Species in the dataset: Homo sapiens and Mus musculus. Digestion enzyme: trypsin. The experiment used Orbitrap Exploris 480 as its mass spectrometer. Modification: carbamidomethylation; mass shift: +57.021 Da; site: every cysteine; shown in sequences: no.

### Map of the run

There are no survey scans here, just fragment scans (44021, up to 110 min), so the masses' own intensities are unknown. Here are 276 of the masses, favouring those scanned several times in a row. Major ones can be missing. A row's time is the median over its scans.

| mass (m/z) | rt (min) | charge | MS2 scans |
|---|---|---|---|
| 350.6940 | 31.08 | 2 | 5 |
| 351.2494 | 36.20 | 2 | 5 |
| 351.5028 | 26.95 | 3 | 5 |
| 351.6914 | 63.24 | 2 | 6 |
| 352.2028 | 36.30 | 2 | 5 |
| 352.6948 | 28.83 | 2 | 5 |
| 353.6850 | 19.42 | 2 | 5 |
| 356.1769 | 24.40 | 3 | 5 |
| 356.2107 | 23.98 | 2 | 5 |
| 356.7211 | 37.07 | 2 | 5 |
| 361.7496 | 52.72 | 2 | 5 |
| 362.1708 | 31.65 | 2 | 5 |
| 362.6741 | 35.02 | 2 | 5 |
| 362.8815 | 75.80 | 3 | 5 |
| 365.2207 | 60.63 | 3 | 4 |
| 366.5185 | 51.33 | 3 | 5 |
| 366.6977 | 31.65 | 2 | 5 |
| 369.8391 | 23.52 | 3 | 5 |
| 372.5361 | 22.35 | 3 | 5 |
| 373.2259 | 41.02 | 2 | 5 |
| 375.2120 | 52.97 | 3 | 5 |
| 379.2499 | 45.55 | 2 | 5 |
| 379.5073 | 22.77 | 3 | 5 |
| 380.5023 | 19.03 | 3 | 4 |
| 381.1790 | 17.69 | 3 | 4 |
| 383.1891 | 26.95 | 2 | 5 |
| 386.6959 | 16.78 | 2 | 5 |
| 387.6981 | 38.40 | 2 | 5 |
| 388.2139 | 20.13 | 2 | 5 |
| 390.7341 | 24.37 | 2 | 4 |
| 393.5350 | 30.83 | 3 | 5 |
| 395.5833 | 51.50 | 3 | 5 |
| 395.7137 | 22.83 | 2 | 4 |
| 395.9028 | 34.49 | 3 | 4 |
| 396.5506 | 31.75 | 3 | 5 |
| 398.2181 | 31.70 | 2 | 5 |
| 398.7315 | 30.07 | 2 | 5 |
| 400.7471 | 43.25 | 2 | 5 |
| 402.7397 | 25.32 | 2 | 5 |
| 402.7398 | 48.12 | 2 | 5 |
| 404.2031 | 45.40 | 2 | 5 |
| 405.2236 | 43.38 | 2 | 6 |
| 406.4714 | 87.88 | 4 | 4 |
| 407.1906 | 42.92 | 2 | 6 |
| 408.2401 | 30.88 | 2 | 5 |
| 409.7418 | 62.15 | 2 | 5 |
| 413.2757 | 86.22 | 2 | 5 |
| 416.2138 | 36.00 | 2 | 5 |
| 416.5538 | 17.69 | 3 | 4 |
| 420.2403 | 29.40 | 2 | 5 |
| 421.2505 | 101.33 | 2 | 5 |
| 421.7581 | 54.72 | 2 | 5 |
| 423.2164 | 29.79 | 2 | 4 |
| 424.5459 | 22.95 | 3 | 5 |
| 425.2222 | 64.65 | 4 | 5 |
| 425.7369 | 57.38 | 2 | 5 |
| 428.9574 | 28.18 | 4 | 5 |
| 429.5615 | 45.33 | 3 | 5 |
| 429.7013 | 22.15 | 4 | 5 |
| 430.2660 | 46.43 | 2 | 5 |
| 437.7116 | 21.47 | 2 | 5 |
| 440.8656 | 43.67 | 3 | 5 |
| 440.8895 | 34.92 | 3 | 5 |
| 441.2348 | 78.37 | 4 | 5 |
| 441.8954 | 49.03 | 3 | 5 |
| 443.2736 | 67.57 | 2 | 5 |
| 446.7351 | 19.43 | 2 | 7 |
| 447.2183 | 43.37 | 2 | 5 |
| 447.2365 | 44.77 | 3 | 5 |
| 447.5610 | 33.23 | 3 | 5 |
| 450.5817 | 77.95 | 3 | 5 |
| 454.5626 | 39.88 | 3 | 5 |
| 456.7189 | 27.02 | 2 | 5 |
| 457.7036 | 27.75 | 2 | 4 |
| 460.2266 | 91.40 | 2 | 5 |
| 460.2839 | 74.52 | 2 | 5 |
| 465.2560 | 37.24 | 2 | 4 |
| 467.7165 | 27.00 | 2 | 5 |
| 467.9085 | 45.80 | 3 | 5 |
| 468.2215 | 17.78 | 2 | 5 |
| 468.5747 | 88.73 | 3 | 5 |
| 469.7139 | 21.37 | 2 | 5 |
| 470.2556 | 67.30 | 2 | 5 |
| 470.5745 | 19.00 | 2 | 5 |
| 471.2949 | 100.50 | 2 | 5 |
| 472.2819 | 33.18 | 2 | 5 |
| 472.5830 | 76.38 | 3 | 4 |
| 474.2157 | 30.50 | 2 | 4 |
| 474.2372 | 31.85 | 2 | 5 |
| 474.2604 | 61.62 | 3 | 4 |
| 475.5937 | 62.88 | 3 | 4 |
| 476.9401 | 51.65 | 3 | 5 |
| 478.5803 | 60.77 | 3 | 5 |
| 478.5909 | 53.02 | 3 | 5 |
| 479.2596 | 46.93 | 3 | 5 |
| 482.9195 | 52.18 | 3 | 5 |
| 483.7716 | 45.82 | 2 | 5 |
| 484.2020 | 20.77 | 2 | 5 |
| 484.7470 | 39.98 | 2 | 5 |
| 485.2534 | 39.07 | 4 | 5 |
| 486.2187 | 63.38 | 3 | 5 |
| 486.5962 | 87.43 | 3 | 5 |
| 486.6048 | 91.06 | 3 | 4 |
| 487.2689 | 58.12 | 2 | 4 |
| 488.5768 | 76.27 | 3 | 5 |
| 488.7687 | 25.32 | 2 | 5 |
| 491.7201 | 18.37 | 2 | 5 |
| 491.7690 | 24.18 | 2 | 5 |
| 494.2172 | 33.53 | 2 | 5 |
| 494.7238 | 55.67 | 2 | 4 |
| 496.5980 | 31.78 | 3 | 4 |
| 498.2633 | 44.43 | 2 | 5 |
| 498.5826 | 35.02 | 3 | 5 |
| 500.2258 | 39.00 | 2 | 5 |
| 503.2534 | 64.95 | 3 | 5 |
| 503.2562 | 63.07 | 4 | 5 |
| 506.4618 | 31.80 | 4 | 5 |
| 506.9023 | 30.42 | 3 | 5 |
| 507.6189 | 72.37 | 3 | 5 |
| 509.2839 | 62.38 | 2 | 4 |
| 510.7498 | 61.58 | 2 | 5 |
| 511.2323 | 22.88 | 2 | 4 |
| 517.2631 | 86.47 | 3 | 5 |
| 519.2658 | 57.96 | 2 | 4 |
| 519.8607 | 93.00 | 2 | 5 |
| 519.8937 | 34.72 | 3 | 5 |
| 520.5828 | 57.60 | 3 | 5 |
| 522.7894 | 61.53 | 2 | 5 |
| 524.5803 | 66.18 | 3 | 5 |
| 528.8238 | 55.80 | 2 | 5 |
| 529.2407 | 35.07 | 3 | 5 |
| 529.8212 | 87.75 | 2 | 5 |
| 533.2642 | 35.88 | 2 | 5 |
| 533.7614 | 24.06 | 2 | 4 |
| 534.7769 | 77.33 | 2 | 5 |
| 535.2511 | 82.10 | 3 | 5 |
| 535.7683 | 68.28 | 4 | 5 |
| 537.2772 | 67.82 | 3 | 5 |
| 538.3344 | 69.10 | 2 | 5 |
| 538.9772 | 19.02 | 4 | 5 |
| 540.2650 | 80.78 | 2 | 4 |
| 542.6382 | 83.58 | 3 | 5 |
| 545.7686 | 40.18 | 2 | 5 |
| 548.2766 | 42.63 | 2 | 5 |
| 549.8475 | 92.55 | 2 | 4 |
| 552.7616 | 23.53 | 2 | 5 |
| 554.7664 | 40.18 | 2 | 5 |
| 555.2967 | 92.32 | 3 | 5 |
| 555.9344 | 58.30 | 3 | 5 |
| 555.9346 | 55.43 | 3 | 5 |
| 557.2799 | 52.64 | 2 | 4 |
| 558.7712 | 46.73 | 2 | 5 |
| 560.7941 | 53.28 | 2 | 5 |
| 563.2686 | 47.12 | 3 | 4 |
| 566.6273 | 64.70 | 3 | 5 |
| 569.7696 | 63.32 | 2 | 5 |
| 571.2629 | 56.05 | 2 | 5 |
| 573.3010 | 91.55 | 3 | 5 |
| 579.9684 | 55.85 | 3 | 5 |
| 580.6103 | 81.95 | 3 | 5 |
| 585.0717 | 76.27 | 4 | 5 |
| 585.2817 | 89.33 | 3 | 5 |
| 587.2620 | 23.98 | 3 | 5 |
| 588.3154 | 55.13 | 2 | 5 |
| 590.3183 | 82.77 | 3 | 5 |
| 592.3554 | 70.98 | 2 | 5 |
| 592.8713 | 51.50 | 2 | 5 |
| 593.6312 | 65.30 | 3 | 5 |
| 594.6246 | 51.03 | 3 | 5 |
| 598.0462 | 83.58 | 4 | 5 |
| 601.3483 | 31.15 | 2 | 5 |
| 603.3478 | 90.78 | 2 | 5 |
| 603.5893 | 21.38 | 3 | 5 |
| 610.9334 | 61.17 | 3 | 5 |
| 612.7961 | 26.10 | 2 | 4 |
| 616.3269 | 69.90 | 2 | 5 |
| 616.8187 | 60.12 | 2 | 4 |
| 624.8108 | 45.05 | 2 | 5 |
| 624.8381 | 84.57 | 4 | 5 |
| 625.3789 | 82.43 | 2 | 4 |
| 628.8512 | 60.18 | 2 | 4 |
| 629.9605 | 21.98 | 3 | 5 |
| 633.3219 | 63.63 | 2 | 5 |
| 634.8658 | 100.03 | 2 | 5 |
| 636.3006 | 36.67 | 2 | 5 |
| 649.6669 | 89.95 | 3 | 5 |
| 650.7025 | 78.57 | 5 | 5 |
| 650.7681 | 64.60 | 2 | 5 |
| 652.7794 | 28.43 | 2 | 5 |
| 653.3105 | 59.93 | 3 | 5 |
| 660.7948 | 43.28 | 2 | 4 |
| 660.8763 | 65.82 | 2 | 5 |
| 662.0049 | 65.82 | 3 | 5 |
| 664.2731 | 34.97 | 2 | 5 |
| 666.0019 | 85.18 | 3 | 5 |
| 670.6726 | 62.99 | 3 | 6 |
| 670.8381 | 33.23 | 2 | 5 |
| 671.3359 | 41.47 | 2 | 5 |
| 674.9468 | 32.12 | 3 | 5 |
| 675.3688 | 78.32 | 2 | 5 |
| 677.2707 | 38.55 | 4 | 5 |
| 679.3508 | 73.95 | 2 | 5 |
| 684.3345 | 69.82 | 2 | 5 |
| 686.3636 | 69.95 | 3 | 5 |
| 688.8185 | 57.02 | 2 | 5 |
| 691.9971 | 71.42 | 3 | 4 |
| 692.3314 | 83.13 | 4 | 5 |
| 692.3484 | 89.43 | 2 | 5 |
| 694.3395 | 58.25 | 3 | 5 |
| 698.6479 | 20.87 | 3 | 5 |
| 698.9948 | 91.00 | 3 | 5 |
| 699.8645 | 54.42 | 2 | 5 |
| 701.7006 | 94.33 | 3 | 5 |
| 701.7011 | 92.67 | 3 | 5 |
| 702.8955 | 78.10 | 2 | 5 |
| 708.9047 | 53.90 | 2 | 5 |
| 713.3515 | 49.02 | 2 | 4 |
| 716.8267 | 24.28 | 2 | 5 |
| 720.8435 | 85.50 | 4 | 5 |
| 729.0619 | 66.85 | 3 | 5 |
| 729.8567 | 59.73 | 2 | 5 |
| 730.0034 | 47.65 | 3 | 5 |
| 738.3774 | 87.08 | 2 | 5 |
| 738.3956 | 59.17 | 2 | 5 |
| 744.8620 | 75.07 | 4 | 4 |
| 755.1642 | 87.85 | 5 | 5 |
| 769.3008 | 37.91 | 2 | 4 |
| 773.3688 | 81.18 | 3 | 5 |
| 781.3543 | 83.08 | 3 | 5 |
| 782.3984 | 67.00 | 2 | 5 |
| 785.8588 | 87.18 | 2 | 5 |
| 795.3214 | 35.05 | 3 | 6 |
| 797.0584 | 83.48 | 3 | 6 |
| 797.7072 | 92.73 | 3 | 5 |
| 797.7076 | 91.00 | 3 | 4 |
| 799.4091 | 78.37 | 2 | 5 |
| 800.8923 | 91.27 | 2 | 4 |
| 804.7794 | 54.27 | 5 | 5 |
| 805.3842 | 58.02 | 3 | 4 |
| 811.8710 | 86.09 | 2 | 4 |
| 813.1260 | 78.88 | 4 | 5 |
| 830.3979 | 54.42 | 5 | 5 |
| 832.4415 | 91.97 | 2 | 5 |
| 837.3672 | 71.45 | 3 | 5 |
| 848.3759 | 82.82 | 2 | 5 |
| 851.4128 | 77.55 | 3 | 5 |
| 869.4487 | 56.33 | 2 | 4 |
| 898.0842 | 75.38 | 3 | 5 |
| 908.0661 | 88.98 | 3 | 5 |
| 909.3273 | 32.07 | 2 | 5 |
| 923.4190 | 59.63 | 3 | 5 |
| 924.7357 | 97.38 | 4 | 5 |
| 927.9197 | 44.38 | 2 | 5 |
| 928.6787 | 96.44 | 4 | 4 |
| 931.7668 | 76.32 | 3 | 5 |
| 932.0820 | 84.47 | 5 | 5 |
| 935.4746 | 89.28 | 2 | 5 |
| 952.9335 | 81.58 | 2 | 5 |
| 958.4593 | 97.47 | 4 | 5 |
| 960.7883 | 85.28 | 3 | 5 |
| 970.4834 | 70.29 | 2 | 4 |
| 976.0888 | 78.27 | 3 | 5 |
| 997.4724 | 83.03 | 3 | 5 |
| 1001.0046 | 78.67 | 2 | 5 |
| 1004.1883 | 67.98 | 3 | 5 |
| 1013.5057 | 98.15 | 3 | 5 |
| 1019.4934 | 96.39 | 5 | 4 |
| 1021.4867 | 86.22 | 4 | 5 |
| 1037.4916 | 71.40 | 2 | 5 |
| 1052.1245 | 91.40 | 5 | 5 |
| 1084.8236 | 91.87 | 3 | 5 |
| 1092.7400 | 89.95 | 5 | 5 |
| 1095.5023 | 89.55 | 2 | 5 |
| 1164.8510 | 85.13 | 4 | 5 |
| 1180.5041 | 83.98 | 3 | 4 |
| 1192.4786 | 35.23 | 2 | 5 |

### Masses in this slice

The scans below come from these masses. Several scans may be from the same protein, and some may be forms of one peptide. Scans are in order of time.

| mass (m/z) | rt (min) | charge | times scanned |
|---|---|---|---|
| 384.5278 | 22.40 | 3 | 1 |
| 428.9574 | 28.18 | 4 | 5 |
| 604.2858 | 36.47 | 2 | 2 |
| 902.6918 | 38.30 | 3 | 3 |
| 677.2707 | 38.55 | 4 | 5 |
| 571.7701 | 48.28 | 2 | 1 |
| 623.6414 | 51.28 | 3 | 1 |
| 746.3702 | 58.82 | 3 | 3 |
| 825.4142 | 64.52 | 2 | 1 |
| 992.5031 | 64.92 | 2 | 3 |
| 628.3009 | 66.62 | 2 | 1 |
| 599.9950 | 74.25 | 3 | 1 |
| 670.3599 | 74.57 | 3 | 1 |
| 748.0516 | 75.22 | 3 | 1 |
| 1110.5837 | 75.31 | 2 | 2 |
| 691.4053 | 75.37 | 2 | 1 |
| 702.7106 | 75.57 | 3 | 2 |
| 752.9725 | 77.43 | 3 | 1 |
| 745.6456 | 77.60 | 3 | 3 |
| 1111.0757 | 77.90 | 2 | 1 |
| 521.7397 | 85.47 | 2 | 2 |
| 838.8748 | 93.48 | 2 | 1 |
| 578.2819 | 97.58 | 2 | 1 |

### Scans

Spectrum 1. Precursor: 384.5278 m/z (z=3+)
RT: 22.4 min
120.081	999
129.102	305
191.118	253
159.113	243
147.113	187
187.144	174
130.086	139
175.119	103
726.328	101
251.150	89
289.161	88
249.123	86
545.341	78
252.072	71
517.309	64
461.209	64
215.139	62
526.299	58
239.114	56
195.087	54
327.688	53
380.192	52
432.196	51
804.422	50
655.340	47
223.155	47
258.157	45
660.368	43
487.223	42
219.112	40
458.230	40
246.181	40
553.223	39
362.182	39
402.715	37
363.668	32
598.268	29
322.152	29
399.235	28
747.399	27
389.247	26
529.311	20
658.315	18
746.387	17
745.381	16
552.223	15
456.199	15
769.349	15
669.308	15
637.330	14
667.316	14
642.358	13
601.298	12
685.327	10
Assigned peaks: 147.113 -> y1 +K; 246.181 -> y2 +V; 545.341 -> y5 +GNK; 660.368 -> y6 +D; 747.399 -> y7 +S; 804.422 -> y8 +G; 402.715 -> y8^2+; 219.112 -> b2 +AF; 129.102 -> y1-H2O; 130.086 -> y1-NH3; 642.358 -> y6-H2O; 458.230 -> y9-H2O^2+; 191.118 -> a2; 399.235 -> GNKV internal; 120.081 -> imm(F)
ID: AFEGSDGNKVK - almost certain, 99%

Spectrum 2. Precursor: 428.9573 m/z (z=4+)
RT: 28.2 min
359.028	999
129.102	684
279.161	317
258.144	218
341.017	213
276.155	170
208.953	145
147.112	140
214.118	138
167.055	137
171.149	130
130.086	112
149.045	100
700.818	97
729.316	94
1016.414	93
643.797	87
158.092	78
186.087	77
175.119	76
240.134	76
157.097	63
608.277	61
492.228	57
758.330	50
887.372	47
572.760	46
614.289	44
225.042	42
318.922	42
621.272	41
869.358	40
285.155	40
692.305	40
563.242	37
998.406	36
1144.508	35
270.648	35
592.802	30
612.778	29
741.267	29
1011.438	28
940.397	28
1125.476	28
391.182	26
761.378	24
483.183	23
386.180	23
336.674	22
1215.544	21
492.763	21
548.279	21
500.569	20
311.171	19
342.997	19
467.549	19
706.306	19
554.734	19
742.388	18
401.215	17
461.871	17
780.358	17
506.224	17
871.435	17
Assigned peaks: 147.112 -> y1 +K; 276.155 -> y2 +E; 391.182 -> y3 +D; 492.228 -> y4 +T; 621.272 -> y5 +E; 758.330 -> y6 +H; 887.372 -> y7 +E; 1016.414 -> y8 +E; 1144.508 -> y9 +K; 572.760 -> y9^2+; 1215.544 -> y10 +A; 608.277 -> y10^2+; 643.797 -> y11^2+ +A; 700.818 -> y12^2+ +N; 467.549 -> y12^3+; 500.569 -> y13^3+ +V; 214.118 -> b3 +GGV; 129.102 -> y1-H2O; 130.086 -> y1-NH3; 258.144 -> y2-H2O; 869.358 -> y7-H2O; 998.406 -> y8-H2O; 692.305 -> y12-NH3^2+; 285.155 -> VNA internal; 483.183 -> HETD internal
ID: GGVVNAAKEEHETDEK - almost certain, 99%

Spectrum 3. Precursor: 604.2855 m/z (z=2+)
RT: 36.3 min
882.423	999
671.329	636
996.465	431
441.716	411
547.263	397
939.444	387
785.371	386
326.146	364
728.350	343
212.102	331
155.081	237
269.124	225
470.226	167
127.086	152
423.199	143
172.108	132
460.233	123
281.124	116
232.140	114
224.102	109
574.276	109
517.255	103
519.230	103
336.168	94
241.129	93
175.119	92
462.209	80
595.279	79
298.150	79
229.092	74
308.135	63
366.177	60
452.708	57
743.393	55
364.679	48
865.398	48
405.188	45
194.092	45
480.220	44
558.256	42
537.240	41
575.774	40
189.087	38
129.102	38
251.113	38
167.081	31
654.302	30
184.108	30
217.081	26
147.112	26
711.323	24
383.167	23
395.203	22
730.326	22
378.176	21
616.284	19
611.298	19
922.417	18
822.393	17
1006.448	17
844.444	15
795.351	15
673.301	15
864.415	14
Assigned peaks: 175.119 -> y1 +R; 232.140 -> y2 +G; 460.233 -> y4 +PM; 517.255 -> y5 +G; 574.276 -> y6 +G; 671.329 -> y7 +P; 336.168 -> y7^2+; 728.350 -> y8 +G; 364.679 -> y8^2+; 785.371 -> y9 +G; 882.423 -> y10 +P; 441.716 -> y10^2+; 939.444 -> y11 +G; 470.226 -> y11^2+; 996.465 -> y12 +G; 547.263 -> y13^2+ +P; 575.774 -> y14^2+ +G; 212.102 -> b3 +GGP; 269.124 -> b4 +G; 326.146 -> b5 +G; 423.199 -> b6 +P; 480.220 -> b7 +G; 537.240 -> b8 +G; 654.302 -> y7-NH3; 711.323 -> y8-NH3; 865.398 -> y10-NH3; 922.417 -> y11-NH3; 194.092 -> b3-H2O; 251.113 -> b4-H2O; 308.135 -> b5-H2O; 405.188 -> b6-H2O; 462.209 -> b7-H2O; 519.230 -> b8-H2O; 616.284 -> b9-H2O; 673.301 -> b10-H2O; 730.326 -> b11-H2O; 184.108 -> a3; 241.129 -> a4; 298.150 -> a5; 395.203 -> a6; 595.279 -> p-H2O^2+; 127.086 -> GP-CO internal; 155.081 -> GP internal; 366.177 -> PGGPG internal
ID: GGPGGPGGPGGPMGR - almost certain, 99%

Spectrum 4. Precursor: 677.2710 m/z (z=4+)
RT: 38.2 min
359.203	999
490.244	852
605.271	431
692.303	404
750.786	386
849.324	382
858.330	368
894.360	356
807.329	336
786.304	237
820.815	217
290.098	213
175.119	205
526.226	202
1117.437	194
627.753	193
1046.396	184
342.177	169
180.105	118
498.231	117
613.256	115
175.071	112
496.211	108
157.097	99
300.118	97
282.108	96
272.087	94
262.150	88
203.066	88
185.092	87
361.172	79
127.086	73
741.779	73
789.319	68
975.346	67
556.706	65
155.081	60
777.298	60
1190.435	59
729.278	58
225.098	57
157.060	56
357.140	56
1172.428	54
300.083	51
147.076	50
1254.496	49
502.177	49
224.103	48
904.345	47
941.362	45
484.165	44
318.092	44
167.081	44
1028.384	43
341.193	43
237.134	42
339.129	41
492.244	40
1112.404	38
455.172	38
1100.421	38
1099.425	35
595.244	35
Assigned peaks: 175.119 -> y1 +R; 262.150 -> y2 +S; 359.203 -> y3 +P; 180.105 -> y3^2+; 490.244 -> y4 +M; 605.271 -> y5 +D; 692.303 -> y6 +S; 807.329 -> y7 +D; 894.360 -> y8 +S; 496.211 -> y9^2+ +P; 175.071 -> b2 +SS; 290.098 -> b3 +D; 526.226 -> b5 +VH; 613.256 -> b6 +S; 1046.396 -> b11; 1117.437 -> b12 +A; 1254.496 -> b13 +H; 627.753 -> b13^2+; 750.786 -> b15^2+ +MD; 786.304 -> b16^2+ +A; 858.330 -> b18^2+ +SG; 341.193 -> y3-H2O; 342.177 -> y3-NH3; 789.319 -> y7-H2O; 157.060 -> b2-H2O; 272.087 -> b3-H2O; 595.244 -> b6-H2O; 1028.384 -> b11-H2O; 1099.425 -> b12-H2O; 741.779 -> b15-H2O^2+; 777.298 -> b16-H2O^2+; 820.815 -> b17-H2O^2+; 849.324 -> b18-H2O^2+; 941.362 -> b20-H2O^2+; 147.076 -> a2; 498.231 -> a5; 127.086 -> GP-CO internal; 155.081 -> GP internal; 157.097 -> PS-CO internal; 167.081 -> PS-H2O internal; 185.092 -> PS internal; 203.066 -> SD internal; 225.098 -> HS internal; 237.134 -> VH internal; 282.108 -> PSD-H2O internal; 300.083 -> DSD-H2O internal; 300.118 -> PSD internal; 318.092 -> DSD internal; 357.140 -> GPSD internal; 455.172 -> DAHM internal; 502.177 -> PSDSD internal; 1100.421 -> b12-H2O 13C
ID: SSDVHSSGSSDAHMDASGPSDSDMPSR - almost certain, 99%

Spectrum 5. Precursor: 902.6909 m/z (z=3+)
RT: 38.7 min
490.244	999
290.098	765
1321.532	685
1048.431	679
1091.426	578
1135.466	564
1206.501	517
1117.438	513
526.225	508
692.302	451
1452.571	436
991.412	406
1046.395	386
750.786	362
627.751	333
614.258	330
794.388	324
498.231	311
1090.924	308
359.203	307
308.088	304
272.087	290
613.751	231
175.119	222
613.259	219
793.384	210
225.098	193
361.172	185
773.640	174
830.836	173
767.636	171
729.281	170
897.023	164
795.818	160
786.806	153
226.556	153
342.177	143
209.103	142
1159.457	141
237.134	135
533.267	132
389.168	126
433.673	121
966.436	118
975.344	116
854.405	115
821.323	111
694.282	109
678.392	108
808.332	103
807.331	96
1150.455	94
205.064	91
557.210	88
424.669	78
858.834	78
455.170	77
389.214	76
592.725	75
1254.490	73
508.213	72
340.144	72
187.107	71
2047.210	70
The same neutral mass as scan 4, in a different charge state. The peaks in common include that scan's b13, b13^2+, b15^2+, y1, y3, y4, y6 and y7.
Assigned peaks: 175.119 -> y1 +R; 359.203 -> y3 +PS; 490.244 -> y4 +M; 692.302 -> y6 +SD; 807.331 -> y7 +D; 991.412 -> y9 +PS; 1048.431 -> y10 +G; 1135.466 -> y11 +S; 1206.501 -> y12 +A; 1321.532 -> y13 +D; 1452.571 -> y14 +M; 830.836 -> y16^2+ +AH; 1090.924 -> y22^2+; 1159.457 -> y23^2+ +H; 290.098 -> b3 +SSD; 389.168 -> b4 +V; 526.225 -> b5 +H; 613.259 -> b6 +S; 1046.395 -> b11; 1117.438 -> b12 +A; 1254.490 -> b13 +H; 627.751 -> b13^2+; 750.786 -> b15^2+ +MD; 342.177 -> y3-NH3; 786.806 -> y15-NH3^2+; 1150.455 -> y23-H2O^2+; 272.087 -> b3-H2O; 508.213 -> b5-H2O; 361.172 -> a4; 498.231 -> a5; 897.023 -> p-NH3^3+; 209.103 -> AH internal; 225.098 -> HS internal; 237.134 -> VH internal; 340.144 -> AHM internal; 455.170 -> DAHM internal; 1091.426 -> y22^2+ 13C
ID: SSDVHSSGSSDAHMDASGPSDSDMPSR - almost certain, 99%

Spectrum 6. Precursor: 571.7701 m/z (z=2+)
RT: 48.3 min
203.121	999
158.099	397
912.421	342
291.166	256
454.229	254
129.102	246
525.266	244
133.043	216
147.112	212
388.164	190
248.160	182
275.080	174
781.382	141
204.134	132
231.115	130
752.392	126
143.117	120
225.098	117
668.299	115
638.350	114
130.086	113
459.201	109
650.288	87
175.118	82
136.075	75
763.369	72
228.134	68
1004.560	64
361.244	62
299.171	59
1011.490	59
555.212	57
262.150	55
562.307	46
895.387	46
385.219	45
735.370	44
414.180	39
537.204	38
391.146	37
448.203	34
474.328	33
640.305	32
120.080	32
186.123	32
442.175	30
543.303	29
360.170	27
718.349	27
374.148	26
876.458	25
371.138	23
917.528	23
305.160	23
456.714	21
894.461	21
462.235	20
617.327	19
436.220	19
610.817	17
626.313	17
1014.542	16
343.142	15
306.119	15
Assigned peaks: 147.112 -> y1 +K; 204.134 -> y2 +G; 291.166 -> y3 +S; 454.229 -> y4 +Y; 525.266 -> y5 +A; 638.350 -> y6 +L; 752.392 -> y7 +N; 912.421 -> y8 +C; 456.714 -> y8^2+; 1011.490 -> y9 +V; 231.115 -> b2 +MV; 391.146 -> b3 +C; 129.102 -> y1-H2O; 130.086 -> y1-NH3; 186.123 -> y2-H2O; 436.220 -> y4-H2O; 735.370 -> y7-NH3; 895.387 -> y8-NH3; 448.203 -> y8-NH3^2+; 203.121 -> a2; 228.134 -> NL internal; 275.080 -> CN internal; 299.171 -> NLA internal; 374.148 -> VCN internal; 388.164 -> CNL internal; 459.201 -> CNLA internal; 462.235 -> NLAY internal; 133.043 -> imm(C(cam)); 136.075 -> imm(Y)
ID: MVCNLAYSGK - almost certain, 99%

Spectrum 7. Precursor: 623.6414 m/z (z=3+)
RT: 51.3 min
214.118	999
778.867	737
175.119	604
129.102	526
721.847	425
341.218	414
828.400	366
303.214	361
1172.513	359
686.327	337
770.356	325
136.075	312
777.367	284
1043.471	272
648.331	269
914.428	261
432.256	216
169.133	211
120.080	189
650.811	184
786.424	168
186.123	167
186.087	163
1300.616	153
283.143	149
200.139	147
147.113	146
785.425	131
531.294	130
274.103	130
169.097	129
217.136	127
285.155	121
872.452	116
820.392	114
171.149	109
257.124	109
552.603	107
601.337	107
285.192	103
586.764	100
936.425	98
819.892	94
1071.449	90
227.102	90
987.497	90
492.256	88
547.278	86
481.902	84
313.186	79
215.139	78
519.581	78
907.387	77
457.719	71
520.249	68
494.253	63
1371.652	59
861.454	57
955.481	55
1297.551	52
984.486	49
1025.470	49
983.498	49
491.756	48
Compared with scan 2, the neutral mass is about 156.10 Da heavier. Shared peaks include scan 2's b3. Moved by the same mass: that scan's y1 to 303.214 (y2 here), y2 to 432.256 (y3 here), y3 to 547.278 (y4 here), y4 to 648.331 (y5 here), y5 to 777.367 (y6 here).
Assigned peaks: 175.119 -> y1 +R; 303.214 -> y2 +K; 432.256 -> y3 +E; 547.278 -> y4 +D; 648.331 -> y5 +T; 777.367 -> y6 +E; 914.428 -> y7 +H; 457.719 -> y7^2+; 1043.471 -> y8 +E; 1172.513 -> y9 +E; 586.764 -> y9^2+; 1300.616 -> y10 +K; 650.811 -> y10^2+; 1371.652 -> y11 +A; 686.327 -> y11^2+; 721.847 -> y12^2+ +A; 778.867 -> y13^2+ +N; 828.400 -> y14^2+ +V; 552.603 -> y14^3+; 214.118 -> b3 +GGV; 313.186 -> b4 +V; 955.481 -> b10; 1025.470 -> y8-H2O; 770.356 -> y13-NH3^2+; 819.892 -> y14-NH3^2+; 186.123 -> a3; 285.192 -> a4; 186.087 -> NA internal; 200.139 -> AK internal; 257.124 -> NAA internal; 285.155 -> VNA internal; 820.392 -> y14-NH3^2+ 13C
ID: GGVVNAAKEEHETDEKR - almost certain, 99%

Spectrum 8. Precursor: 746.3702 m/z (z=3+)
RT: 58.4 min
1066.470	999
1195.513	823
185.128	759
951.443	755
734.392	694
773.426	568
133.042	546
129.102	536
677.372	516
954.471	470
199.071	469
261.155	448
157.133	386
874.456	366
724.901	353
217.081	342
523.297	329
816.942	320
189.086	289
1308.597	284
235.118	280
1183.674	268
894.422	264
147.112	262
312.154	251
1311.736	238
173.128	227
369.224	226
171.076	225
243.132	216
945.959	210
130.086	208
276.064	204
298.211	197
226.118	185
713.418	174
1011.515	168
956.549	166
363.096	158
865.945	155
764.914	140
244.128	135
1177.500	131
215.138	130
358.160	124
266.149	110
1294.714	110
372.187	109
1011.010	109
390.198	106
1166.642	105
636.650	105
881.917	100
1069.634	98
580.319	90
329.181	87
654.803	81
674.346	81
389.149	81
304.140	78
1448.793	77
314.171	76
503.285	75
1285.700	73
Assigned peaks: 147.112 -> y1 +K; 261.155 -> y2 +N; 390.198 -> y3 +E; 503.285 -> y4 +L; 713.418 -> y6 +PL; 956.549 -> y8 +SR; 1069.634 -> y9 +L; 1183.674 -> y10 +N; 1311.736 -> y11 +Q; 1448.793 -> y12 +H; 724.901 -> y12^2+; 773.426 -> y13^2+ +P; 816.942 -> y14^2+ +S; 874.456 -> y15^2+ +D; 954.471 -> y16^2+ +C; 636.650 -> y16^3+; 1011.010 -> y17^2+ +L; 674.346 -> y17^3+; 217.081 -> b2 +ES; 129.102 -> y1-H2O; 130.086 -> y1-NH3; 244.128 -> y2-NH3; 372.187 -> y3-H2O; 1166.642 -> y10-NH3; 1294.714 -> y11-NH3; 764.914 -> y13-NH3^2+; 865.945 -> y15-NH3^2+; 945.959 -> y16-NH3^2+; 199.071 -> b2-H2O; 312.154 -> b3-H2O; 189.086 -> a2; 363.096 -> CDS internal; 389.149 -> LCD internal; 133.042 -> imm(C(cam)); 1011.515 -> y17^2+ 13C
ID: ESLCDSPHQNLSRPLLENK - almost certain, 99%

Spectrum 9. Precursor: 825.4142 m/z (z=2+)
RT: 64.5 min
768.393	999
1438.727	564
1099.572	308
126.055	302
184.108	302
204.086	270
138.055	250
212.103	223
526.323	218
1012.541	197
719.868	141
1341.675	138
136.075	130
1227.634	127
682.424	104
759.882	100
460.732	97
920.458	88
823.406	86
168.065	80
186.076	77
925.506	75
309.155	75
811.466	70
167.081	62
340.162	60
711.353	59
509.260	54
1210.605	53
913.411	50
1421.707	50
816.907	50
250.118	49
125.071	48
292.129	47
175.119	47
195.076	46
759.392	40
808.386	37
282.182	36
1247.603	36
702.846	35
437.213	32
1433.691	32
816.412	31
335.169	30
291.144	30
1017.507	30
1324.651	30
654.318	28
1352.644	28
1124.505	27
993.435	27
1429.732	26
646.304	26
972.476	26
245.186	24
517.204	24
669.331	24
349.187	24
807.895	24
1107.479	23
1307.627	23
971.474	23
Assigned peaks: 245.186 -> y2 +LL; 526.323 -> y5 +PPS; 682.424 -> y6 +R; 811.466 -> y7 +E; 925.506 -> y8 +N; 1012.541 -> y9 +S; 1099.572 -> y10 +S; 1227.634 -> y11 +Q; 1341.675 -> y12 +N; 1438.727 -> y13 +P; 719.868 -> y13^2+; 768.393 -> y14^2+ +P; 212.103 -> b2 +NP; 309.155 -> b3 +P; 1124.505 -> b10; 1210.605 -> y11-NH3; 1324.651 -> y12-NH3; 1421.707 -> y13-NH3; 711.353 -> y13-NH3^2+; 759.392 -> y14-H2O^2+; 195.076 -> b2-NH3; 291.144 -> b3-H2O; 292.129 -> b3-NH3; 1107.479 -> b10-NH3; 184.108 -> a2; 816.412 -> p-H2O^2+; 816.907 -> p-NH3^2+; 340.162 -> PNQ internal; 437.213 -> PPNQ internal
ID: NPPNQSSNERPPSLL - almost certain, 99%

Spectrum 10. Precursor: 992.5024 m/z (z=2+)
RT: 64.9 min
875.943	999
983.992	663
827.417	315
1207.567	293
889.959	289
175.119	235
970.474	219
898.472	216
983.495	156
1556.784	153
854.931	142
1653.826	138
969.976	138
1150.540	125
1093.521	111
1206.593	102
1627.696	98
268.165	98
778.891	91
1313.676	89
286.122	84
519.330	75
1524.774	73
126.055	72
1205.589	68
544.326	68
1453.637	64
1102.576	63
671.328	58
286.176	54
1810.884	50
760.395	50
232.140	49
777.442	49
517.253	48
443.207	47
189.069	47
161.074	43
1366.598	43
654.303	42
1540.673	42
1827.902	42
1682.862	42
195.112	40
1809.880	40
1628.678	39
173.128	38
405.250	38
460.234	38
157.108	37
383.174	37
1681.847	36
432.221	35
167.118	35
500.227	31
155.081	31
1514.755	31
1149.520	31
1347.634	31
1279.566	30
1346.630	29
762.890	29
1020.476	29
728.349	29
Against scan 3, the neutral mass is about 776.43 Da heavier. Recurring here: that scan's y1, y2, y4, y5, y7 and y8. Shifted by that mass: scan 3's b5 to 1102.576 (b12 here), b8 to 1313.676 (b15 here).
Assigned peaks: 175.119 -> y1 +R; 232.140 -> y2 +G; 460.234 -> y4 +PM; 517.253 -> y5 +G; 671.328 -> y7 +PG; 728.349 -> y8 +G; 1093.521 -> y13; 1150.540 -> y14 +G; 1207.567 -> y15 +G; 898.472 -> y20^2+; 189.069 -> b2 +GM; 286.122 -> b3 +P; 383.174 -> b4 +P; 777.442 -> b7 +PLR[+28.0313]; 1102.576 -> b12; 1313.676 -> b15 +PGG; 1524.774 -> b18 +PGG; 762.890 -> b18^2+; 1809.880 -> b21 +PMG; 157.108 -> y1-H2O; 443.207 -> y4-NH3; 500.227 -> y5-NH3; 654.303 -> y7-NH3; 1681.847 -> y19-NH3; 889.959 -> y20-NH3^2+; 161.074 -> a2; 983.495 -> p-H2O^2+; 983.992 -> p-NH3^2+; 155.081 -> GP internal; 167.118 -> PP-CO internal; 195.112 -> PP internal; 405.250 -> PPPL internal; 1682.862 -> y19-NH3 13C; 1810.884 -> b21 13C
ID: GMPPPLR[+28.0313]GGPGGPGGPGGPMGR - more likely than not, 75%

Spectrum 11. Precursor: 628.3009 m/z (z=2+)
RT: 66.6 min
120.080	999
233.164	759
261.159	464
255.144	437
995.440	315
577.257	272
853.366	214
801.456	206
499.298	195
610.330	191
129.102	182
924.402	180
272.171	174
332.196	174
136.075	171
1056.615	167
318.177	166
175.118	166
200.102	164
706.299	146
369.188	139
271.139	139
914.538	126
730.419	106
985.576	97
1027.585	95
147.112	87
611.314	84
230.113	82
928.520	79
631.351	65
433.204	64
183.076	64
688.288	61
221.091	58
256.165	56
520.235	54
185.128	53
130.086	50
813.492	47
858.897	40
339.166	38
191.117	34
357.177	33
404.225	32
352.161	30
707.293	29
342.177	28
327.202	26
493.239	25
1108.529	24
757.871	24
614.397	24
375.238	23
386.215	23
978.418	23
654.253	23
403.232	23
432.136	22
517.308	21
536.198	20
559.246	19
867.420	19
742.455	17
Assigned peaks: 147.112 -> y1 +K; 318.177 -> y3 +GN; 433.204 -> y4 +D; 520.235 -> y5 +S; 577.257 -> y6 +G; 706.299 -> y7 +E; 853.366 -> y8 +F; 924.402 -> y9 +A; 1108.529 -> y11 +LA; 261.159 -> b2 +FL; 332.196 -> b3 +A; 403.232 -> b4 +A; 995.440 -> b10; 129.102 -> y1-H2O; 130.086 -> y1-NH3; 559.246 -> y6-H2O; 688.288 -> y7-H2O; 978.418 -> y10-NH3; 233.164 -> a2; 375.238 -> a4; 185.128 -> LA internal; 256.165 -> LAA internal; 120.080 -> imm(F)
ID: FLAAFEGSDGNK - almost certain, 99%

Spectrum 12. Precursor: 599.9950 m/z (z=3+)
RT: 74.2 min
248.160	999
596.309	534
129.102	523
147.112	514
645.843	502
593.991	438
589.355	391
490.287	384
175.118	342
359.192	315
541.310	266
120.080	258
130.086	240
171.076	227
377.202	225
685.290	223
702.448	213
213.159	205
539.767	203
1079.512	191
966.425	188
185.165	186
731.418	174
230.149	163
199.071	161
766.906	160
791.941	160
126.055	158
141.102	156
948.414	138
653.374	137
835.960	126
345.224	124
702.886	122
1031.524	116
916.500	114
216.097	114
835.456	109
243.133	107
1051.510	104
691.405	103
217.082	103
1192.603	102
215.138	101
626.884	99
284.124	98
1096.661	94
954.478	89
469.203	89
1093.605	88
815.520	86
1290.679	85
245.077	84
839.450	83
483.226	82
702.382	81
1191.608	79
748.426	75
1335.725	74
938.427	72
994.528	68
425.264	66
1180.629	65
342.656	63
Assigned peaks: 147.112 -> y1 +K; 248.160 -> y2 +T; 377.202 -> y3 +E; 490.287 -> y4 +I; 589.355 -> y5 +V; 815.520 -> y7 +LL; 1096.661 -> y10 +PPS; 626.884 -> y11^2+ +R; 691.405 -> y12^2+ +E; 748.426 -> y13^2+ +N; 791.941 -> y14^2+ +S; 835.456 -> y15^2+ +S; 216.097 -> b2 +QS; 129.102 -> y1-H2O; 130.086 -> y1-NH3; 230.149 -> y2-H2O; 359.192 -> y3-H2O; 199.071 -> b2-NH3; 685.290 -> b6-NH3; 342.656 -> b6-H2O^2+; 966.425 -> b9-NH3; 483.226 -> b9-H2O^2+; 1079.512 -> b10-NH3; 539.767 -> b10-H2O^2+; 1191.608 -> b11-H2O; 1192.603 -> b11-NH3; 596.309 -> b11-H2O^2+; 1290.679 -> b12-H2O; 645.843 -> b12-H2O^2+; 702.382 -> b13-H2O^2+; 766.906 -> b14-H2O^2+; 593.991 -> p-H2O^3+; 185.165 -> LV-CO internal; 213.159 -> LV internal; 215.138 -> IE-CO internal; 243.133 -> IE internal; 702.886 -> b13-H2O^2+ 13C; 835.960 -> y15^2+ 13C
ID: QSSNERPPSLLVIETK - almost certain, 99%

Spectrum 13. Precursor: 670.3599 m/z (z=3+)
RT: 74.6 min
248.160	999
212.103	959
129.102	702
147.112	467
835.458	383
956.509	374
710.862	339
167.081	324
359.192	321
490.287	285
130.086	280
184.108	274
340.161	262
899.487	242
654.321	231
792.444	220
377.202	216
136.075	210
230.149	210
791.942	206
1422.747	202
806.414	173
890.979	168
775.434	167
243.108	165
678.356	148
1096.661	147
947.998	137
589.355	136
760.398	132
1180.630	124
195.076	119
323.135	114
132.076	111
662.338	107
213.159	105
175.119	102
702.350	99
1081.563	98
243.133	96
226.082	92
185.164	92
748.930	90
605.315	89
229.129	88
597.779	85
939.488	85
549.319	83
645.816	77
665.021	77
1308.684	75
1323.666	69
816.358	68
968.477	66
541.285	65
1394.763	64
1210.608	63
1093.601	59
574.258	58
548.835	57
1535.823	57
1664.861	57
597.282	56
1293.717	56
Against scan 12, this peptide measures about 211.09 Da heavier. The peaks in common include that scan's y1, y2, y3, y4, y5, y10, y14^2+ and y15^2+.
Assigned peaks: 147.112 -> y1 +K; 248.160 -> y2 +T; 377.202 -> y3 +E; 490.287 -> y4 +I; 589.355 -> y5 +V; 1096.661 -> y10; 548.835 -> y10^2+; 791.942 -> y14^2+; 835.458 -> y15^2+ +S; 899.487 -> y16^2+ +Q; 956.509 -> y17^2+ +N; 212.103 -> b2 +PN; 340.161 -> b3 +Q; 597.779 -> b11^2+; 654.321 -> b12^2+ +L; 710.862 -> b13^2+ +L; 760.398 -> b14^2+ +V; 129.102 -> y1-H2O; 130.086 -> y1-NH3; 230.149 -> y2-H2O; 359.192 -> y3-H2O; 890.979 -> y16-NH3^2+; 947.998 -> y17-NH3^2+; 195.076 -> b2-NH3; 323.135 -> b3-NH3; 702.350 -> b13-NH3^2+; 184.108 -> a2; 185.164 -> LV-CO internal; 213.159 -> LV internal; 243.108 -> NQ internal; 243.133 -> IE internal; 792.444 -> y14^2+ 13C
ID: PNQSSNERPPSLLVIETK - almost certain, 99%

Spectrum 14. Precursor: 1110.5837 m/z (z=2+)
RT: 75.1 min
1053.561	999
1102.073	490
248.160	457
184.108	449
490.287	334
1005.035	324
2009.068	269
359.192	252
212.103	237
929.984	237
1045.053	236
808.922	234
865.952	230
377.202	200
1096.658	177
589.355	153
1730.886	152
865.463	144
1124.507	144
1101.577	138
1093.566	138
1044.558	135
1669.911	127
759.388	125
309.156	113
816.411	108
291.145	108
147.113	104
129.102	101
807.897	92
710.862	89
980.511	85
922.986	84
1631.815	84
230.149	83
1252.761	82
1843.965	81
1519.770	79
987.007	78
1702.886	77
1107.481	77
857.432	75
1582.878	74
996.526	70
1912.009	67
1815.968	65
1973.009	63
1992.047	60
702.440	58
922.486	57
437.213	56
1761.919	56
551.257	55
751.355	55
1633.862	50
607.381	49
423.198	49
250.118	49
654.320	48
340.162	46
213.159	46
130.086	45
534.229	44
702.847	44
Relative to scan 13, this peptide measures about 211.09 Da heavier. Shared peaks include that scan's y1, y2, y3, y4, y5 and y10. Moved by the same mass, divided by the ion's charge: scan 13's b2 to 423.198 (b4 here), b3 to 551.257 (b5 here), b13^2+ to 816.411 (b15^2+ here), y16^2+ to 1005.035 (y18^2+ here).
Assigned peaks: 147.113 -> y1 +K; 248.160 -> y2 +T; 377.202 -> y3 +E; 490.287 -> y4 +I; 589.355 -> y5 +V; 702.440 -> y6 +L; 1096.658 -> y10; 1252.761 -> y11 +R; 1582.878 -> y14 +SNE; 1669.911 -> y15 +S; 1912.009 -> y17 +NQ; 2009.068 -> y18 +P; 1005.035 -> y18^2+; 1053.561 -> y19^2+ +P; 212.103 -> b2 +NP; 309.156 -> b3 +P; 423.198 -> b4 +N; 551.257 -> b5 +Q; 1124.507 -> b10; 1631.815 -> b15; 816.411 -> b15^2+; 1730.886 -> b16 +V; 1843.965 -> b17 +I; 922.486 -> b17^2+; 1973.009 -> b18 +E; 987.007 -> b18^2+; 129.102 -> y1-H2O; 130.086 -> y1-NH3; 230.149 -> y2-H2O; 359.192 -> y3-H2O; 1992.047 -> y18-NH3; 996.526 -> y18-NH3^2+; 1044.558 -> y19-H2O^2+; 1045.053 -> y19-NH3^2+; 291.145 -> b3-H2O; 534.229 -> b5-NH3; 1107.481 -> b10-NH3; 751.355 -> b14-NH3^2+; 807.897 -> b15-NH3^2+; 857.432 -> b16-NH3^2+; 184.108 -> a2; 1702.886 -> a16; 1815.968 -> a17; 1101.577 -> p-H2O^2+; 1102.073 -> p-NH3^2+; 213.159 -> LV internal; 340.162 -> PNQ internal; 437.213 -> PPNQ internal; 607.381 -> PPSLLV internal; 922.986 -> b17^2+ 13C
ID: NPPNQSSNERPPSLLVIETK - almost certain, 99%

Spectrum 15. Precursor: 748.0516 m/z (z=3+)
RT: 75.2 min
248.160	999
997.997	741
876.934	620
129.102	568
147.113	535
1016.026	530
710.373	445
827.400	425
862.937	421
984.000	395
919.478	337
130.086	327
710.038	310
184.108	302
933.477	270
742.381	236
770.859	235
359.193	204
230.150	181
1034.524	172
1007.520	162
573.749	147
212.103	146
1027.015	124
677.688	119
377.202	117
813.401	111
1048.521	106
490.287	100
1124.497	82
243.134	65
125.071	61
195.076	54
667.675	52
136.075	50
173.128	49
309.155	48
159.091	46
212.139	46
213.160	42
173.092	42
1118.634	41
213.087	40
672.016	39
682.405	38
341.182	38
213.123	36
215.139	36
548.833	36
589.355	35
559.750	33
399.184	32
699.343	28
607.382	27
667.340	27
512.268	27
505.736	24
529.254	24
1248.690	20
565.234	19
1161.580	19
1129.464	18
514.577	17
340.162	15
Assigned peaks: 147.113 -> y1 +K; 248.160 -> y2 +T; 377.202 -> y3 +E; 490.287 -> y4 +I; 589.355 -> y5 +V; 548.833 -> y10^2+; 1016.026 -> y18^2+; 677.688 -> y18^3+; 710.038 -> y19^3+ +P; 212.103 -> b2 +NP; 309.155 -> b3 +P; 573.749 -> b10^2+; 770.859 -> b14^2+; 827.400 -> b15^2+ +L; 876.934 -> b16^2+ +V; 933.477 -> b17^2+ +I; 997.997 -> b18^2+ +E; 1048.521 -> b19^2+ +T; 129.102 -> y1-H2O; 130.086 -> y1-NH3; 230.150 -> y2-H2O; 359.193 -> y3-H2O; 1007.520 -> y18-NH3^2+; 195.076 -> b2-NH3; 1129.464 -> b10-NH3; 565.234 -> b10-NH3^2+; 184.108 -> a2; 742.381 -> p-NH3^3+; 213.160 -> LV internal; 215.139 -> IE-CO internal; 243.134 -> IE internal; 340.162 -> PNQ internal; 607.382 -> PPSLLV internal; 710.373 -> y19^3+ 13C
ID: NPPNQSSNERPPSLLVIETK, carrying a sodium ion in place of a proton (+21.982 Da) at an undetermined site - less likely, 35%

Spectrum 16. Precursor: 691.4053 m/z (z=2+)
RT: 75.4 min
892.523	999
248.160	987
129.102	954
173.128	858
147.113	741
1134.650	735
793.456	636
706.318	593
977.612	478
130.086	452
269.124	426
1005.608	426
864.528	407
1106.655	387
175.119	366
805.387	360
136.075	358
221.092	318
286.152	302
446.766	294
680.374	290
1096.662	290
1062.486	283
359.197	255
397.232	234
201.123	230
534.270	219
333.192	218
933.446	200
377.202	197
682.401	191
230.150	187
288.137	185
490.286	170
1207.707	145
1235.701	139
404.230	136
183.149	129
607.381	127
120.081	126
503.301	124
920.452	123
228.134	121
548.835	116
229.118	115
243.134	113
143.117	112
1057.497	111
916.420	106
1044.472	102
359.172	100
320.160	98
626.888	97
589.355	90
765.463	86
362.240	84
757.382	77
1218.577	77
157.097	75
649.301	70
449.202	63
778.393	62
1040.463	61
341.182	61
Compared with scan 12, this peptide measures about 416.17 Da lighter. Shared peaks include that scan's y1, y2, y3, y4, y5, y10 and y11^2+.
Assigned peaks: 147.113 -> y1 +K; 248.160 -> y2 +T; 377.202 -> y3 +E; 490.286 -> y4 +I; 589.355 -> y5 +V; 1096.662 -> y10; 548.835 -> y10^2+; 626.888 -> y11^2+ +R; 286.152 -> b2 +ER; 680.374 -> b6; 793.456 -> b7 +L; 397.232 -> b7^2+; 892.523 -> b8 +V; 446.766 -> b8^2+; 1005.608 -> b9 +I; 1134.650 -> b10 +E; 1235.701 -> b11 +T; 129.102 -> y1-H2O; 130.086 -> y1-NH3; 230.150 -> y2-H2O; 269.124 -> b2-NH3; 765.463 -> a7; 864.528 -> a8; 977.612 -> a9; 1106.655 -> a10; 1207.707 -> a11; 682.401 -> p-H2O^2+; 173.128 -> SL-CO internal; 201.123 -> SL internal; 243.134 -> IE internal; 607.381 -> PPSLLV internal
ID: ERPPSLLVIETK - almost certain, 99%

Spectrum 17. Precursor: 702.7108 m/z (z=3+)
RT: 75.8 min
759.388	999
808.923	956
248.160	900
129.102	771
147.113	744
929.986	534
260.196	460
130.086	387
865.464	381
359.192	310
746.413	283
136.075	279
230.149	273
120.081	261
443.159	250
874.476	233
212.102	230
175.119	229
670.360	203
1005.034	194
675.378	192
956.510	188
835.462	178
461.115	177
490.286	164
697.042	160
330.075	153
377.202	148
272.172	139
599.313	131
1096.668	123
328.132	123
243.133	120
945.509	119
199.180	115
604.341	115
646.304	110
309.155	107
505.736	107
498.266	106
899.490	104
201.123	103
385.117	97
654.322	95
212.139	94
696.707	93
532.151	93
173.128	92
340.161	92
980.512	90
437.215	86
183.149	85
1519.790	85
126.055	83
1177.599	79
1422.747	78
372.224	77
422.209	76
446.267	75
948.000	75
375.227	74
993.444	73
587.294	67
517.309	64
Against scan 13, the neutral mass is about 97.05 Da heavier. The peaks in common include that scan's y1, y2, y3, y4, y10, y15^2+, y16^2+ and y17^2+. Moved by the same mass, divided by the ion's charge: that scan's b2 to 309.155 (b3 here), b3 to 437.215 (b4 here), b11^2+ to 646.304 (b12^2+ here), b13^2+ to 759.388 (b14^2+ here), b14^2+ to 808.923 (b15^2+ here).
Assigned peaks: 147.113 -> y1 +K; 248.160 -> y2 +T; 377.202 -> y3 +E; 490.286 -> y4 +I; 1096.668 -> y10; 835.462 -> y15^2+; 899.490 -> y16^2+ +Q; 956.510 -> y17^2+ +N; 1005.034 -> y18^2+ +P; 670.360 -> y18^3+; 309.155 -> b3 +PPN; 437.215 -> b4 +Q; 505.736 -> b9^2+; 646.304 -> b12^2+ +PPS; 759.388 -> b14^2+ +LL; 808.923 -> b15^2+ +V; 865.464 -> b16^2+ +I; 929.986 -> b17^2+ +E; 980.512 -> b18^2+ +T; 129.102 -> y1-H2O; 130.086 -> y1-NH3; 230.149 -> y2-H2O; 359.192 -> y3-H2O; 948.000 -> y17-NH3^2+; 993.444 -> b9-NH3; 696.707 -> p-H2O^3+; 697.042 -> p-NH3^3+; 173.128 -> SL-CO internal; 201.123 -> SL internal; 212.102 -> PN internal; 243.133 -> IE internal; 340.161 -> PNQ internal
ID: PPNQSSNERPPSLLVIETK - almost certain, 99%

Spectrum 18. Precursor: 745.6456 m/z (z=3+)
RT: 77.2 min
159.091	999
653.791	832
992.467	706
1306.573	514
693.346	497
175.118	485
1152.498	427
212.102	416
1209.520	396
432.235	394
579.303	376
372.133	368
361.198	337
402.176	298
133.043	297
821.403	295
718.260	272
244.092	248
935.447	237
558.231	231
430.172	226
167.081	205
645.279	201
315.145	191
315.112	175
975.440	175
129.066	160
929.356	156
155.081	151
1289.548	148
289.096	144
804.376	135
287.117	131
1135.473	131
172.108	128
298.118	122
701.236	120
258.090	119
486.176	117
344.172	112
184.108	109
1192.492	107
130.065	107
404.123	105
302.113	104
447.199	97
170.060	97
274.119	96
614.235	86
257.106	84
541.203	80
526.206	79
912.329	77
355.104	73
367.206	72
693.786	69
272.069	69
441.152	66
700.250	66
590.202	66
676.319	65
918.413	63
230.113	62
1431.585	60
Assigned peaks: 175.118 -> y1 +R; 361.198 -> y2 +W; 432.235 -> y3 +A; 579.303 -> y4 +F; 693.346 -> y5 +N; 821.403 -> y6 +Q; 935.447 -> y7 +N; 992.467 -> y8 +G; 1152.498 -> y9 +C; 1209.520 -> y10 +G; 1306.573 -> y11 +P; 653.791 -> y11^2+; 129.066 -> b2 +AG; 244.092 -> b3 +D; 430.172 -> b4 +W; 558.231 -> b5 +Q; 718.260 -> b6 +C; 929.356 -> b8 +PN; 344.172 -> y2-NH3; 676.319 -> y5-NH3; 804.376 -> y6-NH3; 918.413 -> y7-NH3; 975.440 -> y8-NH3; 1135.473 -> y9-NH3; 1192.492 -> y10-NH3; 1289.548 -> y11-NH3; 645.279 -> y11-NH3^2+; 541.203 -> b5-NH3; 700.250 -> b6-H2O; 701.236 -> b6-NH3; 912.329 -> b8-NH3; 402.176 -> a4; 155.081 -> PG internal; 184.108 -> PN-CO internal; 212.102 -> PN internal; 258.090 -> CP internal; 274.119 -> DW-CO internal; 289.096 -> QC internal; 302.113 -> DW internal; 315.112 -> PGC internal; 315.145 -> WQ internal; 372.133 -> CPN internal; 486.176 -> PGCGN internal; 526.206 -> PNPGC internal; 590.202 -> DWQC internal; 614.235 -> PGCGNQ internal; 133.043 -> imm(C(cam)); 159.091 -> imm(W)
ID: AGDWQCPNPGCGNQNFAWR - almost certain, 99%

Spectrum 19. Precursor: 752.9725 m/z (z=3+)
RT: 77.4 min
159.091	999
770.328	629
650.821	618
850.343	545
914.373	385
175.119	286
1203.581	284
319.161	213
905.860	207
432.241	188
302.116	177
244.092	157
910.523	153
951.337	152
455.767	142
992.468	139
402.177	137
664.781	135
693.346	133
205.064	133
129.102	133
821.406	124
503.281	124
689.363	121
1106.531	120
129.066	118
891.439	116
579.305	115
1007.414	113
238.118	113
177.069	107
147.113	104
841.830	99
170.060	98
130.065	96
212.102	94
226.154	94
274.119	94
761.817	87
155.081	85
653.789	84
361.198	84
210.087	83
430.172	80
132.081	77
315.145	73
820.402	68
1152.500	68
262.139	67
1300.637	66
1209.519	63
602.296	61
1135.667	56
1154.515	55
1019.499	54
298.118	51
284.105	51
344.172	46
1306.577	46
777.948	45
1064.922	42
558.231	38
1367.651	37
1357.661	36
Assigned peaks: no ion series assigned
ID: no confident match

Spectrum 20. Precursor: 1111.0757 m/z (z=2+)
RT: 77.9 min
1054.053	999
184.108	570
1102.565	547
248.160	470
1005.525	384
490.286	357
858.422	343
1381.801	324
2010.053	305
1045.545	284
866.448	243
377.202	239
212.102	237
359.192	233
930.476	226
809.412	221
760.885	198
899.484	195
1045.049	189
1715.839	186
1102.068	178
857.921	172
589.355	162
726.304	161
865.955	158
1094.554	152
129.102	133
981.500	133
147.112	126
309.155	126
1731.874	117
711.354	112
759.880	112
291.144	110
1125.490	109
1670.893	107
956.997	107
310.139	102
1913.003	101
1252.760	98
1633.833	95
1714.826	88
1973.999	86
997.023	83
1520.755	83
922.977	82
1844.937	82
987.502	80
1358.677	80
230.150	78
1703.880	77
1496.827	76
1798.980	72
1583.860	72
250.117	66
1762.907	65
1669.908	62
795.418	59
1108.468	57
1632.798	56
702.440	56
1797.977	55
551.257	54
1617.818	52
Relative to scan 14, this peptide measures about 0.98 Da heavier. Shared peaks include scan 14's b5, y1, y2, y3, y4, y5, y6 and y11. Shifted by that mass, divided by the ion's charge: that scan's b10 to 1125.490, b15 to 1632.798, b16 to 1731.874, b17 to 1844.937, b17^2+ to 922.977.
Assigned peaks: 147.112 -> y1 +K; 248.160 -> y2 +T; 377.202 -> y3 +E; 490.286 -> y4 +I; 589.355 -> y5 +V; 702.440 -> y6 +L; 1252.760 -> y11; 1381.801 -> y12 +E; 1496.827 -> y13 +N[+0.9840]; 1583.860 -> y14 +S; 1670.893 -> y15 +S; 1913.003 -> y17 +NQ; 956.997 -> y17^2+; 2010.053 -> y18 +P; 1005.525 -> y18^2+; 1054.053 -> y19^2+ +P; 212.102 -> b2 +NP; 309.155 -> b3 +P; 551.257 -> b5 +NQ; 1125.490 -> b10; 1632.798 -> b15; 1731.874 -> b16 +V; 1844.937 -> b17 +I; 922.977 -> b17^2+; 1973.999 -> b18 +E; 987.502 -> b18^2+; 129.102 -> y1-H2O; 230.150 -> y2-H2O; 359.192 -> y3-H2O; 1045.049 -> y19-H2O^2+; 1045.545 -> y19-NH3^2+; 291.144 -> b3-H2O; 1108.468 -> b10-NH3; 1714.826 -> b16-NH3; 857.921 -> b16-NH3^2+; 184.108 -> a2; 1102.068 -> p-H2O^2+; 1102.565 -> p-NH3^2+; 858.422 -> b16-NH3^2+ 13C
ID: NPPNQSSN[+0.9840]ERPPSLLVIETK - almost certain, 98%

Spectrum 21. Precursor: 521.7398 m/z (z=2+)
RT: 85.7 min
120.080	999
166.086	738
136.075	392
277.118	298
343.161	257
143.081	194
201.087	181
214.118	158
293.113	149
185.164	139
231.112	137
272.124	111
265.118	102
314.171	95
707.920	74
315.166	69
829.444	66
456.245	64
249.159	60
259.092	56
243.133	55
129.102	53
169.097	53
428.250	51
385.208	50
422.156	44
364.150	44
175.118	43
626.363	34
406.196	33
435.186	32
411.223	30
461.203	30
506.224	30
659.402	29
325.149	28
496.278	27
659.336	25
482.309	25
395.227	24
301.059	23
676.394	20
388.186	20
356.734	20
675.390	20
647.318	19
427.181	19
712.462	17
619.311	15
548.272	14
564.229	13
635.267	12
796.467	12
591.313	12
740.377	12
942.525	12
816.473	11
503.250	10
Assigned peaks: 166.086 -> y1 +F; 143.081 -> b2 +AA; 214.118 -> b3 +A; 343.161 -> b4 +E; 456.245 -> b5 +I; 619.311 -> b6 +Y; 277.118 -> y2-H2O; 325.149 -> b4-H2O; 315.166 -> a4; 428.250 -> a5; 591.313 -> a6; 201.087 -> AE internal; 243.133 -> EI internal; 259.092 -> EE internal; 265.118 -> YE-CO internal; 272.124 -> AAE internal; 293.113 -> YE internal; 314.171 -> AEI internal; 385.208 -> AAEI internal; 388.186 -> EIY-H2O internal; 406.196 -> EIY internal; 422.156 -> YEE internal; 120.080 -> imm(F); 136.075 -> imm(Y)
ID: AAAEIYEEF - almost certain, 99%

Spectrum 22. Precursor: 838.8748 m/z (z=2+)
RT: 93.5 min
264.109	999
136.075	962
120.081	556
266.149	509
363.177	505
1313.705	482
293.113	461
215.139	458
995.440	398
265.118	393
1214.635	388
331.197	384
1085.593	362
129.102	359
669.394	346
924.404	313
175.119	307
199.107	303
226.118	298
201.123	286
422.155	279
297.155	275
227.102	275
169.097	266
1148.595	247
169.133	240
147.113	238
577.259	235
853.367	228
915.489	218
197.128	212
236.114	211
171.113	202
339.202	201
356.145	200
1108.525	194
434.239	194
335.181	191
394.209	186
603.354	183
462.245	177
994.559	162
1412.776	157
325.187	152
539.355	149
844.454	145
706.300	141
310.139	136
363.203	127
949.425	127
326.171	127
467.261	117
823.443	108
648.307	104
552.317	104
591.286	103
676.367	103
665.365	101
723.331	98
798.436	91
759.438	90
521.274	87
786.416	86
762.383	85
Against scan 11, the neutral mass is about 421.15 Da heavier. Recurring here: scan 11's y1, y6, y7, y8, y9 and y11.
Assigned peaks: 147.113 -> y1 +K; 577.259 -> y6; 706.300 -> y7 +E; 853.367 -> y8 +F; 924.404 -> y9 +A; 995.440 -> y10 +A; 1108.525 -> y11 +L; 293.113 -> b2 +YE; 422.155 -> b3 +E; 129.102 -> y1-H2O; 265.118 -> a2; 120.081 -> imm(F); 136.075 -> imm(Y)
ID: YEEFLAAFEGSDGNK - almost certain, 99%

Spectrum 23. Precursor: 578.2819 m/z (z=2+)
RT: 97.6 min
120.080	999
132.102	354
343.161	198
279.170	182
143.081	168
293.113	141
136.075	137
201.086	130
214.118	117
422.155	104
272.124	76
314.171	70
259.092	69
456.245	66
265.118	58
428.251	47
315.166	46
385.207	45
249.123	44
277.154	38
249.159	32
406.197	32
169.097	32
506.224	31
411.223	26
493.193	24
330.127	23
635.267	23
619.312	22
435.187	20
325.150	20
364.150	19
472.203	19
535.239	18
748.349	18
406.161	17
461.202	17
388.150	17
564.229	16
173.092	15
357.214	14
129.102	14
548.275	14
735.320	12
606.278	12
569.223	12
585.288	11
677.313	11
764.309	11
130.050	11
Relative to scan 21, the neutral mass is about 113.08 Da heavier. Shared peaks include that scan's b2, b3, b4, b5 and b6. Shifted by that mass: that scan's y1 to 279.170 (y2 here).
Assigned peaks: 132.102 -> y1 +L; 279.170 -> y2 +F; 143.081 -> b2 +AA; 214.118 -> b3 +A; 343.161 -> b4 +E; 456.245 -> b5 +I; 619.312 -> b6 +Y; 748.349 -> b7 +E; 325.150 -> b4-H2O; 315.166 -> a4; 428.251 -> a5; 173.092 -> AE-CO internal; 201.086 -> AE internal; 249.159 -> IY-CO internal; 259.092 -> EE internal; 265.118 -> YE-CO internal; 272.124 -> AAE internal; 277.154 -> IY internal; 293.113 -> YE internal; 314.171 -> AEI internal; 385.207 -> AAEI internal; 388.150 -> EEF-H2O internal; 406.161 -> EEF internal; 406.197 -> EIY internal; 422.155 -> YEE internal; 535.239 -> EIYE internal; 569.223 -> YEEF internal; 120.080 -> imm(F); 136.075 -> imm(Y)
ID: AAAEIYEEFL - almost certain, 99%

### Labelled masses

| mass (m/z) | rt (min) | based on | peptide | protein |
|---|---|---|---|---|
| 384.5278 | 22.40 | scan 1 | AFEGSDGNKVK | U2SURP |
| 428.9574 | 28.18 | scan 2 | GGVVNAAKEEHETDEK | U2SURP |
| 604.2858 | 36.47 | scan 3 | GGPGGPGGPGGPMGR | EWSR1 |
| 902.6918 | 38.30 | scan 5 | SSDVHSSGSSDAHMDASGPSDSDMPSR | U2SURP |
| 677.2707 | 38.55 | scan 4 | SSDVHSSGSSDAHMDASGPSDSDMPSR | U2SURP |
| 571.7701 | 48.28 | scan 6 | MVCNLAYSGK | PSMD10 |
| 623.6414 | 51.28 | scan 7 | GGVVNAAKEEHETDEKR | U2SURP |
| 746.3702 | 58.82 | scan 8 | ESLCDSPHQNLSRPLLENK | U2SURP |
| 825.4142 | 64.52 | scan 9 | NPPNQSSNERPPSLL | U2SURP |
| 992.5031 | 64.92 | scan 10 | GMPPPLR[+28.0313]GGPGGPGGPGGPMGR (uncertain) | EWSR1, if the peptide is right |
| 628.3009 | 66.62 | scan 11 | FLAAFEGSDGNK | U2SURP |
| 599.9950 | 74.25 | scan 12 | QSSNERPPSLLVIETK | U2SURP |
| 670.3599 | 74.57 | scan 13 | PNQSSNERPPSLLVIETK | U2SURP |
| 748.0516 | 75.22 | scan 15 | NPPNQSSNERPPSLLVIETK and a sodium ion in place of a proton (+21.982 Da), position not fixed by the fragments (only a guess) | U2SURP, if the peptide is right |
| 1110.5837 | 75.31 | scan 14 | NPPNQSSNERPPSLLVIETK | U2SURP |
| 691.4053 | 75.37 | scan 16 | ERPPSLLVIETK | U2SURP |
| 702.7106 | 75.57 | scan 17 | PPNQSSNERPPSLLVIETK | U2SURP |
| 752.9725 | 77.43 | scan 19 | unknown | - |
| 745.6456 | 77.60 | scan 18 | AGDWQCPNPGCGNQNFAWR | EWSR1 |
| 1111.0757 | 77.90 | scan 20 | NPPNQSSN[+0.9840]ERPPSLLVIETK | U2SURP |
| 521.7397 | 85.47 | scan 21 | AAAEIYEEF | U2SURP |
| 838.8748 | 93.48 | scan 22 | YEEFLAAFEGSDGNK | U2SURP |
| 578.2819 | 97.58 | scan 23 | AAAEIYEEFL | U2SURP |

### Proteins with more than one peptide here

- Scans 1, 2, 4, 5, 7, 8, 9, 11, 12, 13, 14, 16, 17, 20, 21, 22 and 23: 15 peptides of U2 snRNP-associated SURP motif-containing protein (U2SURP, O15042). These scans cover residues 18-44, 62-80, 112-133, 138-154 and 169-188 of its 1029 residues. Scan 15 may belong here too.
- Scans 3 and 18: 2 peptides of RNA-binding protein EWS (EWSR1, Q01844). These scans cover residues 472-486 and 519-537 of its 656 residues. Scan 10 may belong here too.